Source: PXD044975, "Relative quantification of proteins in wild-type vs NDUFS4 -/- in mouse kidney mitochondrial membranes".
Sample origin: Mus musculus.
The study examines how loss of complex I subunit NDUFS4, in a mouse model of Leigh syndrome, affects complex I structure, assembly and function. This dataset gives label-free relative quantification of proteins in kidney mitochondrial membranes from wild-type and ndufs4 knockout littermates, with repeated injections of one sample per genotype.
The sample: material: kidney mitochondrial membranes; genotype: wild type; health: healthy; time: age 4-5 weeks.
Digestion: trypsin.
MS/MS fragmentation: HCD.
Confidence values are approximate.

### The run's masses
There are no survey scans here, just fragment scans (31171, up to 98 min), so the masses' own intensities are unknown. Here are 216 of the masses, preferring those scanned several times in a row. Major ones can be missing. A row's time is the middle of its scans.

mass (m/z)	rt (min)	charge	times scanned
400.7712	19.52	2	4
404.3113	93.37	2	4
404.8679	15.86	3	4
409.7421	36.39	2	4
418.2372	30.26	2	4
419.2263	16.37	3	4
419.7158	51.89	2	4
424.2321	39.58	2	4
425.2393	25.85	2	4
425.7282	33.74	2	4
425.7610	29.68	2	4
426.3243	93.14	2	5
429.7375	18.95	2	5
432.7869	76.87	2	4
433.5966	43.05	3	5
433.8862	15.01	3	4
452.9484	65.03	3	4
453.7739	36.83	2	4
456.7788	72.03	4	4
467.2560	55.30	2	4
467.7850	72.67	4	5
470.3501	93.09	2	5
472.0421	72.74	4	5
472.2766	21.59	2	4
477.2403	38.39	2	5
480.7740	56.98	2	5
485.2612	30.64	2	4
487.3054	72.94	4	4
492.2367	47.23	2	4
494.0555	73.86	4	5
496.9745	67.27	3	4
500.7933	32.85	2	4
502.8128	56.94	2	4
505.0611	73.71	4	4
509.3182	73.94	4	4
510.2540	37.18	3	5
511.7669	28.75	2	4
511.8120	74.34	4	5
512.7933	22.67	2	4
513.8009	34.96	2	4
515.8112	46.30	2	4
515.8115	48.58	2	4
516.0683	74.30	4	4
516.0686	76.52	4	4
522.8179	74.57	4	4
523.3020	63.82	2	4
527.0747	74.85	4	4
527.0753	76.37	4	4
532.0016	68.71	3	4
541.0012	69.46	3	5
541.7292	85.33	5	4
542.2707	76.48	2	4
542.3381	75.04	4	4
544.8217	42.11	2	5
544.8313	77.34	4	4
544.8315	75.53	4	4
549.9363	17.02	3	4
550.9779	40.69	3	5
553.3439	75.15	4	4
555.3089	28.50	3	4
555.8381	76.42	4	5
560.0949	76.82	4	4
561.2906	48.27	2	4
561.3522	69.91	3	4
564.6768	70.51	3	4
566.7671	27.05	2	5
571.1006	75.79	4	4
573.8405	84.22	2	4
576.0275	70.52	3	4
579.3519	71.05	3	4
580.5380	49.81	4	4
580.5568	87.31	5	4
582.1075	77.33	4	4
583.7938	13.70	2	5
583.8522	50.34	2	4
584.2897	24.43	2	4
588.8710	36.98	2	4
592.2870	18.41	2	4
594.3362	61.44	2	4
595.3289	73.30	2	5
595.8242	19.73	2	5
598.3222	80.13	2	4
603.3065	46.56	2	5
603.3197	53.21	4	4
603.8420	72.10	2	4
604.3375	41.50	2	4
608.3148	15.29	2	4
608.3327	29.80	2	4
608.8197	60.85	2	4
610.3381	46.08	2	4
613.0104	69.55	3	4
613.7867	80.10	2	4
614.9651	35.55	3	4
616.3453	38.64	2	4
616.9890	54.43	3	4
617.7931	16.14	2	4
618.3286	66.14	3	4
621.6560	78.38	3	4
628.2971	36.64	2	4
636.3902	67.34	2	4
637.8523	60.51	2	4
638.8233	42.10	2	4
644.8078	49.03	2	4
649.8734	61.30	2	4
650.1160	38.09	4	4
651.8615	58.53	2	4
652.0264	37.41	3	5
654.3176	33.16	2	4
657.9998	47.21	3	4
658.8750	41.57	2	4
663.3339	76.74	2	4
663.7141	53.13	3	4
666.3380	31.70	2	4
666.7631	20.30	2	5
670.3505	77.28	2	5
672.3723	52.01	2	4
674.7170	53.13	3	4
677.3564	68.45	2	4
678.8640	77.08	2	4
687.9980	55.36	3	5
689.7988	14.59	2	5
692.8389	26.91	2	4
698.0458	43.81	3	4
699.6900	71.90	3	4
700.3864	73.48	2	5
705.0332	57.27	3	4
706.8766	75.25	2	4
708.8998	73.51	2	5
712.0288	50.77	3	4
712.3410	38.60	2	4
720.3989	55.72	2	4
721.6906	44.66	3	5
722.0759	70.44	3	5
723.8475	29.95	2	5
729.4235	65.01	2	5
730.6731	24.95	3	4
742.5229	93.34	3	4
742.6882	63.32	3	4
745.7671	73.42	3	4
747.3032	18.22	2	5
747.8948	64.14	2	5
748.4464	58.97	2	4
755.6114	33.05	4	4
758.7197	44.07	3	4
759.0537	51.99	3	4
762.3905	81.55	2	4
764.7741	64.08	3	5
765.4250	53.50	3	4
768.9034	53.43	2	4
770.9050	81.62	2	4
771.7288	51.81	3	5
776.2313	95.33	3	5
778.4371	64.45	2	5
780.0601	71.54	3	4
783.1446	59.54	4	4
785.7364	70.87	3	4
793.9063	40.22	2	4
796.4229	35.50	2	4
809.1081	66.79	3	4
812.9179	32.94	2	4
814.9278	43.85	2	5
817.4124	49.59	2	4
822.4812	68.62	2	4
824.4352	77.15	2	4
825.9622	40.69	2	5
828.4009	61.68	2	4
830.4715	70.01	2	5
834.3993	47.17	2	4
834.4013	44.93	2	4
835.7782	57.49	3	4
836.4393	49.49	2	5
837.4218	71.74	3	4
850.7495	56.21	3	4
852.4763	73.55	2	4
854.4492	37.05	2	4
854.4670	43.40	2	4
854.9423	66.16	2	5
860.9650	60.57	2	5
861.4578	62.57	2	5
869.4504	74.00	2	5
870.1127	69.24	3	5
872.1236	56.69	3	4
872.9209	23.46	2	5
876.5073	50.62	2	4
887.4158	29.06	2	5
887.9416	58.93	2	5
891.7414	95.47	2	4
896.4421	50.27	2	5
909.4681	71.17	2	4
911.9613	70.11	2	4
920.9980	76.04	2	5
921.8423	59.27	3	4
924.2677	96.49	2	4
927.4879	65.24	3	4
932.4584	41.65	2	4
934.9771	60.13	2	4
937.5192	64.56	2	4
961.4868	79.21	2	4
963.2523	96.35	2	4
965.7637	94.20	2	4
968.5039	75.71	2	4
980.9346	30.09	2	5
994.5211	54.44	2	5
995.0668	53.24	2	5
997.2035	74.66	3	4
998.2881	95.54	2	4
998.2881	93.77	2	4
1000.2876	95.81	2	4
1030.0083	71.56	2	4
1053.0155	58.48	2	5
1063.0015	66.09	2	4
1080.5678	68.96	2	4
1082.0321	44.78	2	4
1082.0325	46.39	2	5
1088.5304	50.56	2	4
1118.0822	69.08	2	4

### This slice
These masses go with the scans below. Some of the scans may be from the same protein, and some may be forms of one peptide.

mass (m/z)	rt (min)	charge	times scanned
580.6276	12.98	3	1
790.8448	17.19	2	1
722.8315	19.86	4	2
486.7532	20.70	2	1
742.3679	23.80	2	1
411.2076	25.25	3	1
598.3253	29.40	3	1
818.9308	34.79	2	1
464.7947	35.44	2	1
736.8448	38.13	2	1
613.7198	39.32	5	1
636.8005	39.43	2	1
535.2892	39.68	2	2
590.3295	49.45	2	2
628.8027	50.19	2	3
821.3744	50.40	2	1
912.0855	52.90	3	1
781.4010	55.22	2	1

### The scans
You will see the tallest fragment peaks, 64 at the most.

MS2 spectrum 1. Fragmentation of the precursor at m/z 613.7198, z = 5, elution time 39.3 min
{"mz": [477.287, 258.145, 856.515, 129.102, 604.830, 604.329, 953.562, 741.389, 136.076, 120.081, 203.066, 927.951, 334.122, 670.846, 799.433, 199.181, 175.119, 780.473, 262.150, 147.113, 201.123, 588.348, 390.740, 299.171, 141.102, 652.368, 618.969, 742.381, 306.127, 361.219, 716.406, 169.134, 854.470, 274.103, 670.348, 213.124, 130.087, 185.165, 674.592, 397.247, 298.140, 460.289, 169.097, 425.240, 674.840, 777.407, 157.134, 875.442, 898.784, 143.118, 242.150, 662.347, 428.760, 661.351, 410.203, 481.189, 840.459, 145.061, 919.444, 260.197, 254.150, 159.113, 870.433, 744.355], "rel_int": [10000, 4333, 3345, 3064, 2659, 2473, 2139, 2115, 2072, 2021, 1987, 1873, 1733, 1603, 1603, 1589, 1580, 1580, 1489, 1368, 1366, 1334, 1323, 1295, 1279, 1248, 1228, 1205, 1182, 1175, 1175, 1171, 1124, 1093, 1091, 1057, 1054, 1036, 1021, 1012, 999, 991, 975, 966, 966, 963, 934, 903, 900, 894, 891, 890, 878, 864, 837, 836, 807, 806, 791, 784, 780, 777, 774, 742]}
Peak assignments: 175.12 = y1, 262.15 = y2, 361.22 = y3, 460.29 = y4, 588.35 = y5, 716.41 = y6, 670.85 = y11++, 777.41 = y13++, 870.43 = y15++, 927.95 = y16++, 618.97 = y16+++, 898.78 = y24+++, 145.06 = b2, 258.15 = b3, 661.35 = b19+++, 919.44 = y16-NH3++, 242.15 = int LAG
Ranked matches:
1. SGLLAGDRLVEVN[+0.9840]GENVEKETHQQVVSR, probability 0.95
Source protein: Na(+)/H(+) exchange regulatory cofactor NHE-RF1 (Nherf1, P70441)

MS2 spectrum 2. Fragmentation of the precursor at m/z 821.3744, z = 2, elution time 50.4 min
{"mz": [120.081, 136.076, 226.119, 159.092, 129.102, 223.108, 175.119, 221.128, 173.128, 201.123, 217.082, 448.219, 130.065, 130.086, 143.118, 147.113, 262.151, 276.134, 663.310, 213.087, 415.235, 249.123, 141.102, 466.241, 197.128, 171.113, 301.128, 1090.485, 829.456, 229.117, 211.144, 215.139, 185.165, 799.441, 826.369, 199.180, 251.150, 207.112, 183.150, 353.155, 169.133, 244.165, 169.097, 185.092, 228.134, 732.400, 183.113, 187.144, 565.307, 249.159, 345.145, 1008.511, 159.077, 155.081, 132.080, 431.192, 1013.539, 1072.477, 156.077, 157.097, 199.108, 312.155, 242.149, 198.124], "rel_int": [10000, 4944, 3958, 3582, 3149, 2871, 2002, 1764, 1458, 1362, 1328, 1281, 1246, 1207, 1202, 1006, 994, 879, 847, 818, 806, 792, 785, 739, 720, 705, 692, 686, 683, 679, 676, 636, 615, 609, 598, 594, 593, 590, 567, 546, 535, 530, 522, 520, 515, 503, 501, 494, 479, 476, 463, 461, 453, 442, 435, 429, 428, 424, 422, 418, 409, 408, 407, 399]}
Peak assignments: 223.11 = y2, 169.10 = b2, 663.31 = b6, 826.37 = b7, 1090.49 = b9, 1072.48 = b9-H2O, 141.10 = a2, 120.08 = imm F, 136.08 = imm Y
Ranked matches:
1. APDELHYTYLDTFG, probability 0.65
Source protein: Dolichyl-diphosphooligosaccharide--protein glycosyltransferase subunit 1 (Rpn1, Q91YQ5), if the peptide is right

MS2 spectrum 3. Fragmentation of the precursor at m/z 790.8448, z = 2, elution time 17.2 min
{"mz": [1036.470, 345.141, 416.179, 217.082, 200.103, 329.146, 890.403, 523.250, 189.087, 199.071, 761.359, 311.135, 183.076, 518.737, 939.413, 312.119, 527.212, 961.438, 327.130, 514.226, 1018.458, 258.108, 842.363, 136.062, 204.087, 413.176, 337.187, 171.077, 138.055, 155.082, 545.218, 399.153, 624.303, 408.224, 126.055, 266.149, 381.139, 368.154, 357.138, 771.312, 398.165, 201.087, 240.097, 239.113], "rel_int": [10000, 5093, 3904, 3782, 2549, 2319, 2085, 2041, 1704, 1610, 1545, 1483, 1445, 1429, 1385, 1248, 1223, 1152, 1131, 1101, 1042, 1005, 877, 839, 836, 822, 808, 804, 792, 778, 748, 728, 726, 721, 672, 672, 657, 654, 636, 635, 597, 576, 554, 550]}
Peak assignments: 413.18 = y4, 514.23 = y5, 842.36 = y9, 939.41 = y10, 1036.47 = y11, 518.74 = y11++, 217.08 = b2, 345.14 = b3, 416.18 = b4, 545.22 = b5, 258.11 = y3-H2O, 1018.46 = y11-H2O, 199.07 = b2-H2O, 327.13 = b3-H2O, 398.17 = b4-H2O, 399.15 = b4-NH3, 527.21 = b5-H2O, 189.09 = a2, 183.08 = int AE-H2O, 200.10 = int QA, 201.09 = int AE, 239.11 = int TH, 266.15 = int PPA, 311.14 = int EQA-H2O, 329.15 = int EQA, 337.19 = int PPAA, 368.15 = int THE, 408.22 = int PPAAA, 523.25 = int PPAAAD
Ranked matches:
1. SEQAEPPAAADTHEAG, probability 0.99
Source protein: Na(+)/H(+) exchange regulatory cofactor NHE-RF1 (Nherf1, P70441)

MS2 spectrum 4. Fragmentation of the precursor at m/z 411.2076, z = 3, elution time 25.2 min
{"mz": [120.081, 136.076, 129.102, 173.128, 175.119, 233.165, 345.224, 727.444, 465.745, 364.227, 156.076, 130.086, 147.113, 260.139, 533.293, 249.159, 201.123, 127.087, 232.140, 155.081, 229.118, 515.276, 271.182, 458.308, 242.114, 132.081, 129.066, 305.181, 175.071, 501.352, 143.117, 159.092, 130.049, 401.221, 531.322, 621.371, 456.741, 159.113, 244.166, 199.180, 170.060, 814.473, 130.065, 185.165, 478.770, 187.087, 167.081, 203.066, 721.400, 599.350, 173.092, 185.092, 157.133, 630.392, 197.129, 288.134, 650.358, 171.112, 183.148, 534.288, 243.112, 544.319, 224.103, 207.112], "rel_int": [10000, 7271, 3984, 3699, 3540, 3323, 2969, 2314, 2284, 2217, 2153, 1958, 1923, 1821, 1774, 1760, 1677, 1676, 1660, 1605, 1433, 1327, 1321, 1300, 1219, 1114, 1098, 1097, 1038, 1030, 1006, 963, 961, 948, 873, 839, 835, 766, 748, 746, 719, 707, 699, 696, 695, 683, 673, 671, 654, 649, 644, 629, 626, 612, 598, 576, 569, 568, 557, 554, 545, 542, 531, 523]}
Peak assignments: 175.12 = y1, 271.18 = y4++, 401.22 = y6++, 465.75 = y7++, 515.28 = y8++, 203.07 = b2, 456.74 = y7-H2O++, 175.07 = a2
Ranked matches:
1. DSVEMEIRPR, probability 0.65
Source protein: Dolichyl-diphosphooligosaccharide--protein glycosyltransferase subunit 1 (Rpn1, Q91YQ5), if the peptide is right

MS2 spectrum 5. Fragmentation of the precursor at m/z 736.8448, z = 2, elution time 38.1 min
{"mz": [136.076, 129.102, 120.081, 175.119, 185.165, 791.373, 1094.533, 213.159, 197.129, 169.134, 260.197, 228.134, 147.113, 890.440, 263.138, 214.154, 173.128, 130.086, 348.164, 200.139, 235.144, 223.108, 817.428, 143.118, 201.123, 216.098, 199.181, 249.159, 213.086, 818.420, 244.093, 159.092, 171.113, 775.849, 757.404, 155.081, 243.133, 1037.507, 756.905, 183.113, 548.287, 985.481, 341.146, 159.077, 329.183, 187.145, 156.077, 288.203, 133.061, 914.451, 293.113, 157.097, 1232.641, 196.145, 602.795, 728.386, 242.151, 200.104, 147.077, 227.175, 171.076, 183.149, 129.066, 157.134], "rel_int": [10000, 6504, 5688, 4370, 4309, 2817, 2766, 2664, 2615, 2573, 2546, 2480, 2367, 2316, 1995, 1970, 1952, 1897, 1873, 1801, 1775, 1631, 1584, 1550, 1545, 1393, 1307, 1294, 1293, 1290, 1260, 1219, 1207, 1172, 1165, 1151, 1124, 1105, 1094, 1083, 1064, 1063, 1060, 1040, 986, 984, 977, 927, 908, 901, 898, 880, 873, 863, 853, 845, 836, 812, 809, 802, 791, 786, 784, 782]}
Peak assignments: 175.12 = y1, 288.20 = y2, 548.29 = y4, 791.37 = y6, 890.44 = y7, 1037.51 = y8, 1094.53 = y9, 602.80 = y10-H2O++, 223.11 = a2, 120.08 = imm F, 136.08 = imm Y
Ranked matches:
1. YSQGFVNEEMIR, probability 0.99
Source protein: NADH-cytochrome b5 reductase 3 (Cyb5r3, Q9DCN2)

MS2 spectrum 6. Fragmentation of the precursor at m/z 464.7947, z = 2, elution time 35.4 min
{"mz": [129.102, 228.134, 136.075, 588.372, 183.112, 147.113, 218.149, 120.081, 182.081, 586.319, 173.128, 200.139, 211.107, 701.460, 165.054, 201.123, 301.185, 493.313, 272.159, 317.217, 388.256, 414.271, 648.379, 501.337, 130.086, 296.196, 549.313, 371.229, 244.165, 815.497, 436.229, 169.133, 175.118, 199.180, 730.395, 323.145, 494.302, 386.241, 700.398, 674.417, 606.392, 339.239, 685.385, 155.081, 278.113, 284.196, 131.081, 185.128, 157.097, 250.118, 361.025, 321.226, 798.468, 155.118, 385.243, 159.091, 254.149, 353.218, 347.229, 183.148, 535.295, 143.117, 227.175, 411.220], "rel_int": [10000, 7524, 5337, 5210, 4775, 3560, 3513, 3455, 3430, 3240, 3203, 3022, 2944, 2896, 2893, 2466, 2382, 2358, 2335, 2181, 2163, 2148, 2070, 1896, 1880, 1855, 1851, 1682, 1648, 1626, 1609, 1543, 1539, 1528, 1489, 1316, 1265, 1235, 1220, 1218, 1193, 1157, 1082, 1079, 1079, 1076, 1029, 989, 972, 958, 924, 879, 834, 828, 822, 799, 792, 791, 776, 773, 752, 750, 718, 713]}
Peak assignments: 147.11 = y1, 218.15 = y2, 317.22 = y3, 388.26 = y4, 501.34 = y5, 588.37 = y6, 701.46 = y7, 815.50 = y8, 228.13 = b2, 129.10 = y1-H2O, 130.09 = y1-NH3, 201.12 = y2-NH3, 371.23 = y4-NH3, 798.47 = y8-NH3, 211.11 = b2-NH3, 411.22 = b4-NH3, 200.14 = a2, 254.15 = int SLA-H2O, 272.16 = int SLA, 284.20 = int LAV, 385.24 = int ISLA
Ranked matches:
1. LNISLAVAK, probability 0.99
Source protein: Na(+)/H(+) exchange regulatory cofactor NHE-RF1 (Nherf1, P70441)

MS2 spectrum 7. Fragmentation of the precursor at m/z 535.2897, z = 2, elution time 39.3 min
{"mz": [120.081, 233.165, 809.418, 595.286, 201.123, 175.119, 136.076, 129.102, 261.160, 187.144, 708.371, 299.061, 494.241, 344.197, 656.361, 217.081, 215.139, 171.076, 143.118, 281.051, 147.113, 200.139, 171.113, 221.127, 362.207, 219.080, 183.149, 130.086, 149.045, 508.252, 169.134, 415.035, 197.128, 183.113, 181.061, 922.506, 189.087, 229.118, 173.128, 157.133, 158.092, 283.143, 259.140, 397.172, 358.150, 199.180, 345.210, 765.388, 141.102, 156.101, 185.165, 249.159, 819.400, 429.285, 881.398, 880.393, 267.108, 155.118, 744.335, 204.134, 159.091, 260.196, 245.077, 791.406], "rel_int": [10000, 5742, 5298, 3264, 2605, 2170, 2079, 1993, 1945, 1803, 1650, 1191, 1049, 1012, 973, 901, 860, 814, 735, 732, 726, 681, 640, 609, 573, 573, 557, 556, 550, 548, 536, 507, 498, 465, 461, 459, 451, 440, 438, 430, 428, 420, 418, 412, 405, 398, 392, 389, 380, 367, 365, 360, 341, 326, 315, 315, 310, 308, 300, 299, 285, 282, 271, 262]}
Peak assignments: 175.12 = y1, 494.24 = y4, 595.29 = y5, 708.37 = y6, 809.42 = y7, 922.51 = y8, 261.16 = b2, 362.21 = b3, 158.09 = y1-NH3, 259.14 = y2-NH3, 791.41 = y7-H2O, 344.20 = b3-H2O, 233.17 = a2, 171.08 = int TS-H2O, 187.14 = int LT-CO, 189.09 = int TS, 197.13 = int LT-H2O, 215.14 = int LT, 219.08 = int SM, 120.08 = imm F
Ranked matches:
1. FLTITSMTR, probability 0.99
Source protein: Dolichyl-diphosphooligosaccharide--protein glycosyltransferase subunit 1 (Rpn1, Q91YQ5)

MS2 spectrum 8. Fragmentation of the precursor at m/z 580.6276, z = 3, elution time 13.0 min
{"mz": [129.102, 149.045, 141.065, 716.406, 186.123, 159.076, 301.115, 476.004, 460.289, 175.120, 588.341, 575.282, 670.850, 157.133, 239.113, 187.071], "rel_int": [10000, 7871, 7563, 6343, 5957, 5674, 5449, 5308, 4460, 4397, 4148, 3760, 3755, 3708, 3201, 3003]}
Compared with scan 1, this peptide measures about 1324.70 Da lighter. The peaks in common include that scan's y1, y4, y5, y6 and y11++.
Peak assignments: 175.12 = y1, 460.29 = y4, 588.34 = y5, 716.41 = y6, 670.85 = y11++, 187.07 = b2, 301.12 = b3, 159.08 = a2, 239.11 = int TH
Ranked matches:
1. GENVEKETHQQVVSR, probability 0.99
Source protein: Na(+)/H(+) exchange regulatory cofactor NHE-RF1 (Nherf1, P70441)

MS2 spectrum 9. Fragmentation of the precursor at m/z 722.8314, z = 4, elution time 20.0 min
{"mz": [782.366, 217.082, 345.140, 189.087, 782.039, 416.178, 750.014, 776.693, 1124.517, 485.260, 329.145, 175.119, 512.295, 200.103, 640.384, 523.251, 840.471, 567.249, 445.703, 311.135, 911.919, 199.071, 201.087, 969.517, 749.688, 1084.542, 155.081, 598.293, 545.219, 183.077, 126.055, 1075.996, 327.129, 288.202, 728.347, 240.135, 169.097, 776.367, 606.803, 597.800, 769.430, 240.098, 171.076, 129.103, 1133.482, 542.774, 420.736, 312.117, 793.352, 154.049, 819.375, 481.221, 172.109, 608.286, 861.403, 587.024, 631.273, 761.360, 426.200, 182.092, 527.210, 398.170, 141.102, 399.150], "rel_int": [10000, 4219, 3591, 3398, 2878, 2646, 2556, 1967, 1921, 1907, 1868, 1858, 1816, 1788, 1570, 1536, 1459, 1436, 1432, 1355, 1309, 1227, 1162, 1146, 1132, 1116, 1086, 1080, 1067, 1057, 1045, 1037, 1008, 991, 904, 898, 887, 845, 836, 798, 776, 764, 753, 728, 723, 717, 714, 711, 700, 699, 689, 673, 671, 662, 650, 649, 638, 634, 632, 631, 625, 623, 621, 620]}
Against scan 3, this peptide measures about 1307.62 Da heavier. Shared peaks include scan 3's b2, b3, b4 and b5.
Peak assignments: 175.12 = y1, 288.20 = y2, 512.30 = y4, 640.38 = y5, 769.43 = y6, 840.47 = y7, 420.74 = y7++, 969.52 = y8, 485.26 = y8++, 749.69 = y21+++, 782.04 = y22+++, 217.08 = b2, 345.14 = b3, 416.18 = b4, 545.22 = b5, 597.80 = y10-NH3++, 199.07 = b2-H2O, 327.13 = b3-H2O, 398.17 = b4-H2O, 399.15 = b4-NH3, 527.21 = b5-H2O, 189.09 = a2, 141.10 = int PA-CO, 169.10 = int PA, 172.11 = int QA-CO, 183.08 = int AE-H2O, 200.10 = int QA, 201.09 = int AE, 240.14 = int PAA, 311.14 = int EQA-H2O, 329.15 = int EQA, 426.20 = int QAEP, 523.25 = int PPAAAD
Ranked matches:
1. SEQAEPPAAADTHEAGDQNEAEKSHLR, probability 0.90
Source protein: Na(+)/H(+) exchange regulatory cofactor NHE-RF1 (Nherf1, P70441)

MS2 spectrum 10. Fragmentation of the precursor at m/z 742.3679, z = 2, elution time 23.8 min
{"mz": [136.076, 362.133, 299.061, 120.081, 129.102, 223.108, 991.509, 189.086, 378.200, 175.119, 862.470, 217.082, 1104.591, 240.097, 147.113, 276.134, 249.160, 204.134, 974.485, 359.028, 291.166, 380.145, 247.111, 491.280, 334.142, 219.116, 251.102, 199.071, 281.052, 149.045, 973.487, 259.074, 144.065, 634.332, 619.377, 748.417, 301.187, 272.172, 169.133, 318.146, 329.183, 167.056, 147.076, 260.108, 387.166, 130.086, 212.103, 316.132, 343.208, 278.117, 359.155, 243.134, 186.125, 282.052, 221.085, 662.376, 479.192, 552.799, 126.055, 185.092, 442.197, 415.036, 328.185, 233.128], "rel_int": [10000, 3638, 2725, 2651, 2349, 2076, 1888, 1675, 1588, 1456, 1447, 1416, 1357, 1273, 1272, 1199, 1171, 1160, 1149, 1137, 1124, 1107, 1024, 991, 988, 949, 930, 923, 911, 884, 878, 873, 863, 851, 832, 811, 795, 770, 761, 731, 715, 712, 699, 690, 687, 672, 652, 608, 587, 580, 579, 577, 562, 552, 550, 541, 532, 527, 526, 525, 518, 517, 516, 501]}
Peak assignments: 147.11 = y1, 204.13 = y2, 291.17 = y3, 378.20 = y4, 491.28 = y5, 619.38 = y6, 748.42 = y7, 862.47 = y8, 991.51 = y9, 1104.59 = y10, 552.80 = y10++, 634.33 = y11++, 217.08 = b2, 380.15 = b3, 129.10 = y1-H2O, 130.09 = y1-NH3, 186.13 = y2-H2O, 301.19 = y6-H2O++, 973.49 = y9-H2O, 974.49 = y9-NH3, 199.07 = b2-H2O, 362.13 = b3-H2O, 189.09 = a2, 243.13 = int LE, 136.08 = imm Y
Ranked matches:
1. DTYLENEKLSSGK, probability 0.99
Source protein: Dolichyl-diphosphooligosaccharide--protein glycosyltransferase subunit 1 (Rpn1, Q91YQ5)

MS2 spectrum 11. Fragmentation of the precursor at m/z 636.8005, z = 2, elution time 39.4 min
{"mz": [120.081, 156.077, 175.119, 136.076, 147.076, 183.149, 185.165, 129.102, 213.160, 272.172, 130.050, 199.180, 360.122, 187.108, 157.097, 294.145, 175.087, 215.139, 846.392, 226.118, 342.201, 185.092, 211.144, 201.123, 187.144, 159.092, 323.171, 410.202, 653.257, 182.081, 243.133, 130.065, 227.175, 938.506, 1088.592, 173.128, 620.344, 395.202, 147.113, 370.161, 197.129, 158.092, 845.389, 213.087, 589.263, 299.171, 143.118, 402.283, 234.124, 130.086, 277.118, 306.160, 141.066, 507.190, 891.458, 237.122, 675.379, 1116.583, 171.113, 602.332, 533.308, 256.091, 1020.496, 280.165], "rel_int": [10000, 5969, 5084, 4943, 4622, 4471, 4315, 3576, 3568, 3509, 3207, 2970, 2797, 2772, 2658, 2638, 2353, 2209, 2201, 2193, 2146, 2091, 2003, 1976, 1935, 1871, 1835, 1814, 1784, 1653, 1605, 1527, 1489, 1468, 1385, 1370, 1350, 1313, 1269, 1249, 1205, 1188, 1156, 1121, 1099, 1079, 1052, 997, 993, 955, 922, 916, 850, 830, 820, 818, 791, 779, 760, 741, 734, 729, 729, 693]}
Peak assignments: no ion series assigned
Ranked matches: no peptide assigned

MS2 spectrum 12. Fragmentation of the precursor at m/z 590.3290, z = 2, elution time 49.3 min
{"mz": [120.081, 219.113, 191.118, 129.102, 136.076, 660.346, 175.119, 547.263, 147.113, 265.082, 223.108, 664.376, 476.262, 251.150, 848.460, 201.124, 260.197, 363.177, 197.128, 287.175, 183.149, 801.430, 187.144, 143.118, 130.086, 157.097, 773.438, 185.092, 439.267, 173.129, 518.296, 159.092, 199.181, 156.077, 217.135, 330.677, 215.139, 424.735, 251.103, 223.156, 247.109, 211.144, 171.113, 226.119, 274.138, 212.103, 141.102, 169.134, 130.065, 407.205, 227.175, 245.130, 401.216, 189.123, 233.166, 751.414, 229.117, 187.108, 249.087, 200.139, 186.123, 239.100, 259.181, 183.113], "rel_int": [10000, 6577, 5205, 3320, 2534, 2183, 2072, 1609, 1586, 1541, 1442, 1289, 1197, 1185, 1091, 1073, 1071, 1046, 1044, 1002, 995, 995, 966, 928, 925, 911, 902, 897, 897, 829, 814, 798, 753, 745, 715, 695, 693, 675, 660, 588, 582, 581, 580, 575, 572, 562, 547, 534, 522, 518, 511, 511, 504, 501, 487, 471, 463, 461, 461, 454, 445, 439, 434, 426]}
Peak assignments: 189.12 = y2, 439.27 = y4, 664.38 = y6, 751.41 = y7, 848.46 = y8, 424.74 = y8++, 219.11 = b2, 171.11 = y2-H2O, 191.12 = a2, 363.18 = int PQH, 476.26 = int PQHI, 547.26 = int PSPQH, 660.35 = int PSPQHI, 120.08 = imm F
Ranked matches:
1. FALPSPQHILG, probability 0.99
Source protein: NADH-cytochrome b5 reductase 3 (Cyb5r3, Q9DCN2)

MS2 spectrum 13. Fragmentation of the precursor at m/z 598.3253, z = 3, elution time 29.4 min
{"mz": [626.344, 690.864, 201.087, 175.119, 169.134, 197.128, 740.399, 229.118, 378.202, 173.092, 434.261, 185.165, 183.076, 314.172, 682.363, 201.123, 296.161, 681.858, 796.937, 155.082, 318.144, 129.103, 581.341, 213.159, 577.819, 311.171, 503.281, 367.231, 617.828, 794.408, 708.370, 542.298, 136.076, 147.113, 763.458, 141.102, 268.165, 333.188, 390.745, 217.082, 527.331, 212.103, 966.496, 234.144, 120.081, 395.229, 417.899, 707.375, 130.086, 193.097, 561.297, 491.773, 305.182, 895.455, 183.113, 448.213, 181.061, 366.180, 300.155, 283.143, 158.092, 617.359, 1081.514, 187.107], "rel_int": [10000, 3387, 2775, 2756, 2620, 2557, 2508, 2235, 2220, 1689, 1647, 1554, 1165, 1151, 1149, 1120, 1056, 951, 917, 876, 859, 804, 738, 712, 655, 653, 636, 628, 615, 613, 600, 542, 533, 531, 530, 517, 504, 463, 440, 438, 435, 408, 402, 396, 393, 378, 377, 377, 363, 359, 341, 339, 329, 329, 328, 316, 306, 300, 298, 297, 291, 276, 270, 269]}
Peak assignments: 175.12 = y1, 527.33 = y5, 390.75 = y7++, 434.26 = y8++, 542.30 = y10++, 577.82 = y11++, 626.34 = y12++, 690.86 = y13++, 740.40 = y14++, 796.94 = y15++, 201.09 = b2, 314.17 = b3, 158.09 = y1-NH3, 763.46 = y7-NH3, 617.83 = y12-NH3++, 681.86 = y13-H2O++, 183.08 = b2-H2O, 296.16 = b3-H2O, 395.23 = b4-H2O, 173.09 = a2, 185.17 = int LV-CO, 201.12 = int VE-CO, 213.16 = int LV, 217.08 = int SE, 229.12 = int VE, 682.36 = y13-H2O++ iso1
Ranked matches:
1. EALVEPASESPRPALAR, probability 0.99
Source protein: Na(+)/H(+) exchange regulatory cofactor NHE-RF1 (Nherf1, P70441)

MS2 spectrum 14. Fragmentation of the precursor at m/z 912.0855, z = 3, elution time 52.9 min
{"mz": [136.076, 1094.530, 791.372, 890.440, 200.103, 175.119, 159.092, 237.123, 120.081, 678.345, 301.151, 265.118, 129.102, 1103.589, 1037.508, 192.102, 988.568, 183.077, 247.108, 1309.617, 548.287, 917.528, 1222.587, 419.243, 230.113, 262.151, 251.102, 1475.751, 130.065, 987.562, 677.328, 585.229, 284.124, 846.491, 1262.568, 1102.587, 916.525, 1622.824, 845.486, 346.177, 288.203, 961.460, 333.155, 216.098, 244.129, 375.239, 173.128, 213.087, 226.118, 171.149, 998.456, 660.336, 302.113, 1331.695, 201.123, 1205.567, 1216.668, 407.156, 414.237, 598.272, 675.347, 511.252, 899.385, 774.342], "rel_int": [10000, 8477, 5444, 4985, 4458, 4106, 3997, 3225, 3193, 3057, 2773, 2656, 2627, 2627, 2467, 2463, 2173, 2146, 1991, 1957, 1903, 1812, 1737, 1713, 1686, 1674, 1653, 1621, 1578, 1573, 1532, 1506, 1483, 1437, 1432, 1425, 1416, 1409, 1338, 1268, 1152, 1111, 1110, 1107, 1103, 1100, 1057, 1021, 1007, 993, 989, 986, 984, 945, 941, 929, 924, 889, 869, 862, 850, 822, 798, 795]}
Against scan 5, the neutral mass is about 1261.56 Da heavier. Recurring here: scan 5's y1, y2, y4, y6, y8 and y9.
Peak assignments: 175.12 = y1, 288.20 = y2, 419.24 = y3, 548.29 = y4, 677.33 = y5, 791.37 = y6, 1037.51 = y8, 1094.53 = y9, 1222.59 = y10, 1309.62 = y11, 265.12 = b2, 678.35 = b6, 961.46 = b9, 1262.57 = b11, 774.34 = y6-NH3, 1205.57 = y10-NH3, 247.11 = b2-H2O, 346.18 = b3-H2O, 660.34 = b6-H2O, 237.12 = a2, 173.13 = int TV-CO, 201.12 = int TV, 213.09 = int PD, 216.10 = int SQ, 244.13 = int DK, 251.10 = int YS, 284.12 = int APD, 302.11 = int WD, 333.16 = int QGF, 414.24 = int VDKA, 585.23 = int PDAWD, 120.08 = imm F, 136.08 = imm Y, 159.09 = imm W
Ranked matches:
1. YTVDKAPDAWDYSQGFVNEEMIR, probability 0.99
Source protein: NADH-cytochrome b5 reductase 3 (Cyb5r3, Q9DCN2)

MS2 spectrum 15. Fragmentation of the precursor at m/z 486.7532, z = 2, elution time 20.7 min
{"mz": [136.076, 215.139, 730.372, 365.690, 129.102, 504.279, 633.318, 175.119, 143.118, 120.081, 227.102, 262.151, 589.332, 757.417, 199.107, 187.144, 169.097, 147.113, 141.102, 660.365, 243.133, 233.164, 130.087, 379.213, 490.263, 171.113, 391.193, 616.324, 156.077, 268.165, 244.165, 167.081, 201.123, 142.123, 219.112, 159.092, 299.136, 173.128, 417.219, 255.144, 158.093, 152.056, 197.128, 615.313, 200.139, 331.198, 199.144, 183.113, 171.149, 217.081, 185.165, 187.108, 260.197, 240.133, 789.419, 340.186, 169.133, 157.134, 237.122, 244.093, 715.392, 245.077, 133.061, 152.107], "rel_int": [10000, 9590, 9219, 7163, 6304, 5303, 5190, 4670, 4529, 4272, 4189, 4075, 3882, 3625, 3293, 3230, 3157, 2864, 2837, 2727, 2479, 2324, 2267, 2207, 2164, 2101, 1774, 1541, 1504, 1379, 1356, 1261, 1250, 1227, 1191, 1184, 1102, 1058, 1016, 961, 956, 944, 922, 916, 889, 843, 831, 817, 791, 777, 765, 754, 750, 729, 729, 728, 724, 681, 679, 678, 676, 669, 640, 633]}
Peak assignments: 175.12 = y1, 262.15 = y2, 391.19 = y3, 504.28 = y4, 633.32 = y5, 730.37 = y6, 365.69 = y6++, 243.13 = b2, 340.19 = b3, 158.09 = y1-NH3, 615.31 = y5-H2O, 215.14 = a2
Ranked matches:
1. LEPELESR, probability 0.99
Source protein: Dolichyl-diphosphooligosaccharide--protein glycosyltransferase subunit 1 (Rpn1, Q91YQ5)

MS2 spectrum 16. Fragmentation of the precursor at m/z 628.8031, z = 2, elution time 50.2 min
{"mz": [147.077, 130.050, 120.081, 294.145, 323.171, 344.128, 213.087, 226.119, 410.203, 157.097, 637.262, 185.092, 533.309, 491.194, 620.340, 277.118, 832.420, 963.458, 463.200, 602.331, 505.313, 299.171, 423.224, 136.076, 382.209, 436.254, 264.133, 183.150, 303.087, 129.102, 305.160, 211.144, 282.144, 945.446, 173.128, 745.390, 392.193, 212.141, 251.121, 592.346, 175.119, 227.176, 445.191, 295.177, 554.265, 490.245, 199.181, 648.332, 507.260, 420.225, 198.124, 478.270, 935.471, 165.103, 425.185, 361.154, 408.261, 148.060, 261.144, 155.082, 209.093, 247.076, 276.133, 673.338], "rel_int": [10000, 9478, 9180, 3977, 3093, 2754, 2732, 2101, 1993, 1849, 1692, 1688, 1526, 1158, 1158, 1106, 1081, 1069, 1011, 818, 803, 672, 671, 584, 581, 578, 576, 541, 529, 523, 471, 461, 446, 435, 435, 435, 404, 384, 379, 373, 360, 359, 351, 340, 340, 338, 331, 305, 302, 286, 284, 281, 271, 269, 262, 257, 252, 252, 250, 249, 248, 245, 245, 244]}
Peak assignments: 147.08 = y1, 294.15 = y2, 425.19 = y3, 745.39 = b6, 832.42 = b7, 963.46 = b8, 130.05 = y1-NH3, 276.13 = y2-H2O, 277.12 = y2-NH3, 945.45 = b8-H2O, 935.47 = a8, 120.08 = imm F
Ranked matches:
1. ELQNFLSMFQ, probability 0.40
Source protein: WASH complex subunit 5 (Washc5, Q8C2E7), if the peptide is right

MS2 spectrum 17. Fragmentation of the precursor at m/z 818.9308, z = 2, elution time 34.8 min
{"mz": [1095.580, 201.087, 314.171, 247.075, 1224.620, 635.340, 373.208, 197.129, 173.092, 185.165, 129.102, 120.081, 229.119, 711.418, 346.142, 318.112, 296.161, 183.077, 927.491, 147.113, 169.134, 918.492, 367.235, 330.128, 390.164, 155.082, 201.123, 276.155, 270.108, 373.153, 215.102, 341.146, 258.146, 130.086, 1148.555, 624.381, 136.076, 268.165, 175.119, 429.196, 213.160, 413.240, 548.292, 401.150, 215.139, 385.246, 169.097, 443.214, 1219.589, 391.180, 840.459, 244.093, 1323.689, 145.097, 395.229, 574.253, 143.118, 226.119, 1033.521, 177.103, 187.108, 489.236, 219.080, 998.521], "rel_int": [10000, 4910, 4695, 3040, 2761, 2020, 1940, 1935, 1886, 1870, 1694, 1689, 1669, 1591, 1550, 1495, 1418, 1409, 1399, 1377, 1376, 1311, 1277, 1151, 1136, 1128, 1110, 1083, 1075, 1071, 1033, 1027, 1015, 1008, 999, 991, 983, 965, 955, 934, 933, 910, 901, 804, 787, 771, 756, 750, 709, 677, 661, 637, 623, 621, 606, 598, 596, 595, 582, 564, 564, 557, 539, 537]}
Compared with scan 13, this peptide measures about 156.11 Da lighter. The peaks in common include that scan's b2 and b3. Shifted by that mass, divided by the ion's charge: scan 13's y12++ to 548.29 (y11++ here).
Peak assignments: 624.38 = y6, 711.42 = y7, 840.46 = y8, 927.49 = y9, 998.52 = y10, 1095.58 = y11, 548.29 = y11++, 1224.62 = y12, 1323.69 = y13, 201.09 = b2, 314.17 = b3, 413.24 = b4, 183.08 = b2-H2O, 296.16 = b3-H2O, 395.23 = b4-H2O, 173.09 = a2, 385.25 = a4
Ranked matches:
1. EALVEPASESPRPALA, probability 0.99
Source protein: Na(+)/H(+) exchange regulatory cofactor NHE-RF1 (Nherf1, P70441)

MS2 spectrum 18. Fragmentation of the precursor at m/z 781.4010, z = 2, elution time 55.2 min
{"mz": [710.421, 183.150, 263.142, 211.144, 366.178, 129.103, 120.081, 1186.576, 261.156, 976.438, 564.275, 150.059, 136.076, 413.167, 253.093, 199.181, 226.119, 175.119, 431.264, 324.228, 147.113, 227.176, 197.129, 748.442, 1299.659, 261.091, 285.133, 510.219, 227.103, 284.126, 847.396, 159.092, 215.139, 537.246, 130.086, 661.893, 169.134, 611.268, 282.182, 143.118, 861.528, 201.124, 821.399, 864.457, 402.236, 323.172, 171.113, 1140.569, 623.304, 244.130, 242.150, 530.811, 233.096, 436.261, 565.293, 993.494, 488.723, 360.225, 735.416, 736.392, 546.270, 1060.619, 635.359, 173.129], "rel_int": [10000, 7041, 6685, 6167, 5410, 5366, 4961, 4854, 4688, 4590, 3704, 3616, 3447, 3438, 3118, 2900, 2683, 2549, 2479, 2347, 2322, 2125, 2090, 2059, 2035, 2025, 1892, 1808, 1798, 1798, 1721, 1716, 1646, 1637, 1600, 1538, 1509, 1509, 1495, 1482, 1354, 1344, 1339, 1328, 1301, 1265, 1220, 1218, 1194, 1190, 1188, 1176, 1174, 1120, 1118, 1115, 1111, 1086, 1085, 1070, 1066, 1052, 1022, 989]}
Peak assignments: 150.06 = y1, 263.14 = y2, 253.09 = b2, 366.18 = b3, 564.28 = b5, 847.40 = b8, 976.44 = b9, 488.72 = b9++, 537.25 = b10++, 1186.58 = b11, 1299.66 = b12, 546.27 = b5-H2O, 284.13 = int PGE, 324.23 = int PLI, 413.17 = int PGEE, 510.22 = int PGEEP, 611.27 = int PTPGEE, 623.30 = int PGEEPL
Ranked matches:
1. DHLPTPGEEPLILM, probability 0.99
Source protein: NADH-cytochrome b5 reductase 3 (Cyb5r3, Q9DCN2)

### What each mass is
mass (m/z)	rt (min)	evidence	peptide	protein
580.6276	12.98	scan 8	GENVEKETHQQVVSR	Nherf1
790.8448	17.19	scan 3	SEQAEPPAAADTHEAG	Nherf1
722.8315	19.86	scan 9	SEQAEPPAAADTHEAGDQNEAEKSHLR	Nherf1
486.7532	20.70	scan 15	LEPELESR	Rpn1
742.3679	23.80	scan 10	DTYLENEKLSSGK	Rpn1
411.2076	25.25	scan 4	DSVEMEIRPR (uncertain)	Rpn1, if the peptide is right
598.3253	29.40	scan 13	EALVEPASESPRPALAR	Nherf1
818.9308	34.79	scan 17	EALVEPASESPRPALA	Nherf1
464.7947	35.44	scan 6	LNISLAVAK	Nherf1
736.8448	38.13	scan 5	YSQGFVNEEMIR	Cyb5r3
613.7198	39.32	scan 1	SGLLAGDRLVEVN[+0.9840]GENVEKETHQQVVSR	Nherf1
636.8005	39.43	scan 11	unassigned	-
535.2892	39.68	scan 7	FLTITSMTR	Rpn1
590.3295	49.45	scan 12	FALPSPQHILG	Cyb5r3
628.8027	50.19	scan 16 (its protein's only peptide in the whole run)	ELQNFLSMFQ (only a guess)	Washc5, if the peptide is right (rests on one peptide)
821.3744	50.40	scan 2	APDELHYTYLDTFG (uncertain)	Rpn1, if the peptide is right
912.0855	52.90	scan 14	YTVDKAPDAWDYSQGFVNEEMIR	Cyb5r3
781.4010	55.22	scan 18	DHLPTPGEEPLILM	Cyb5r3

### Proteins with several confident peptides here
- Scans 1, 3, 6, 8, 9, 13 and 17: 7 peptides of Na(+)/H(+) exchange regulatory cofactor NHE-RF1 (Nherf1, P70441). These scans cover residues 51-78, 117-143, 266-282 and 320-328 of its 355 residues.
- Scans 5, 12, 14 and 18: 4 peptides of NADH-cytochrome b5 reductase 3 (Cyb5r3, Q9DCN2). These scans cover residues 62-72 and 237-273 of its 301 residues.
- Scans 7, 10 and 15: 3 peptides of Dolichyl-diphosphooligosaccharide--protein glycosyltransferase subunit 1 (Rpn1, Q91YQ5). These scans cover residues 74-81, 225-233 and 581-593 of its 608 residues. Scans 2 and 4 may belong here too.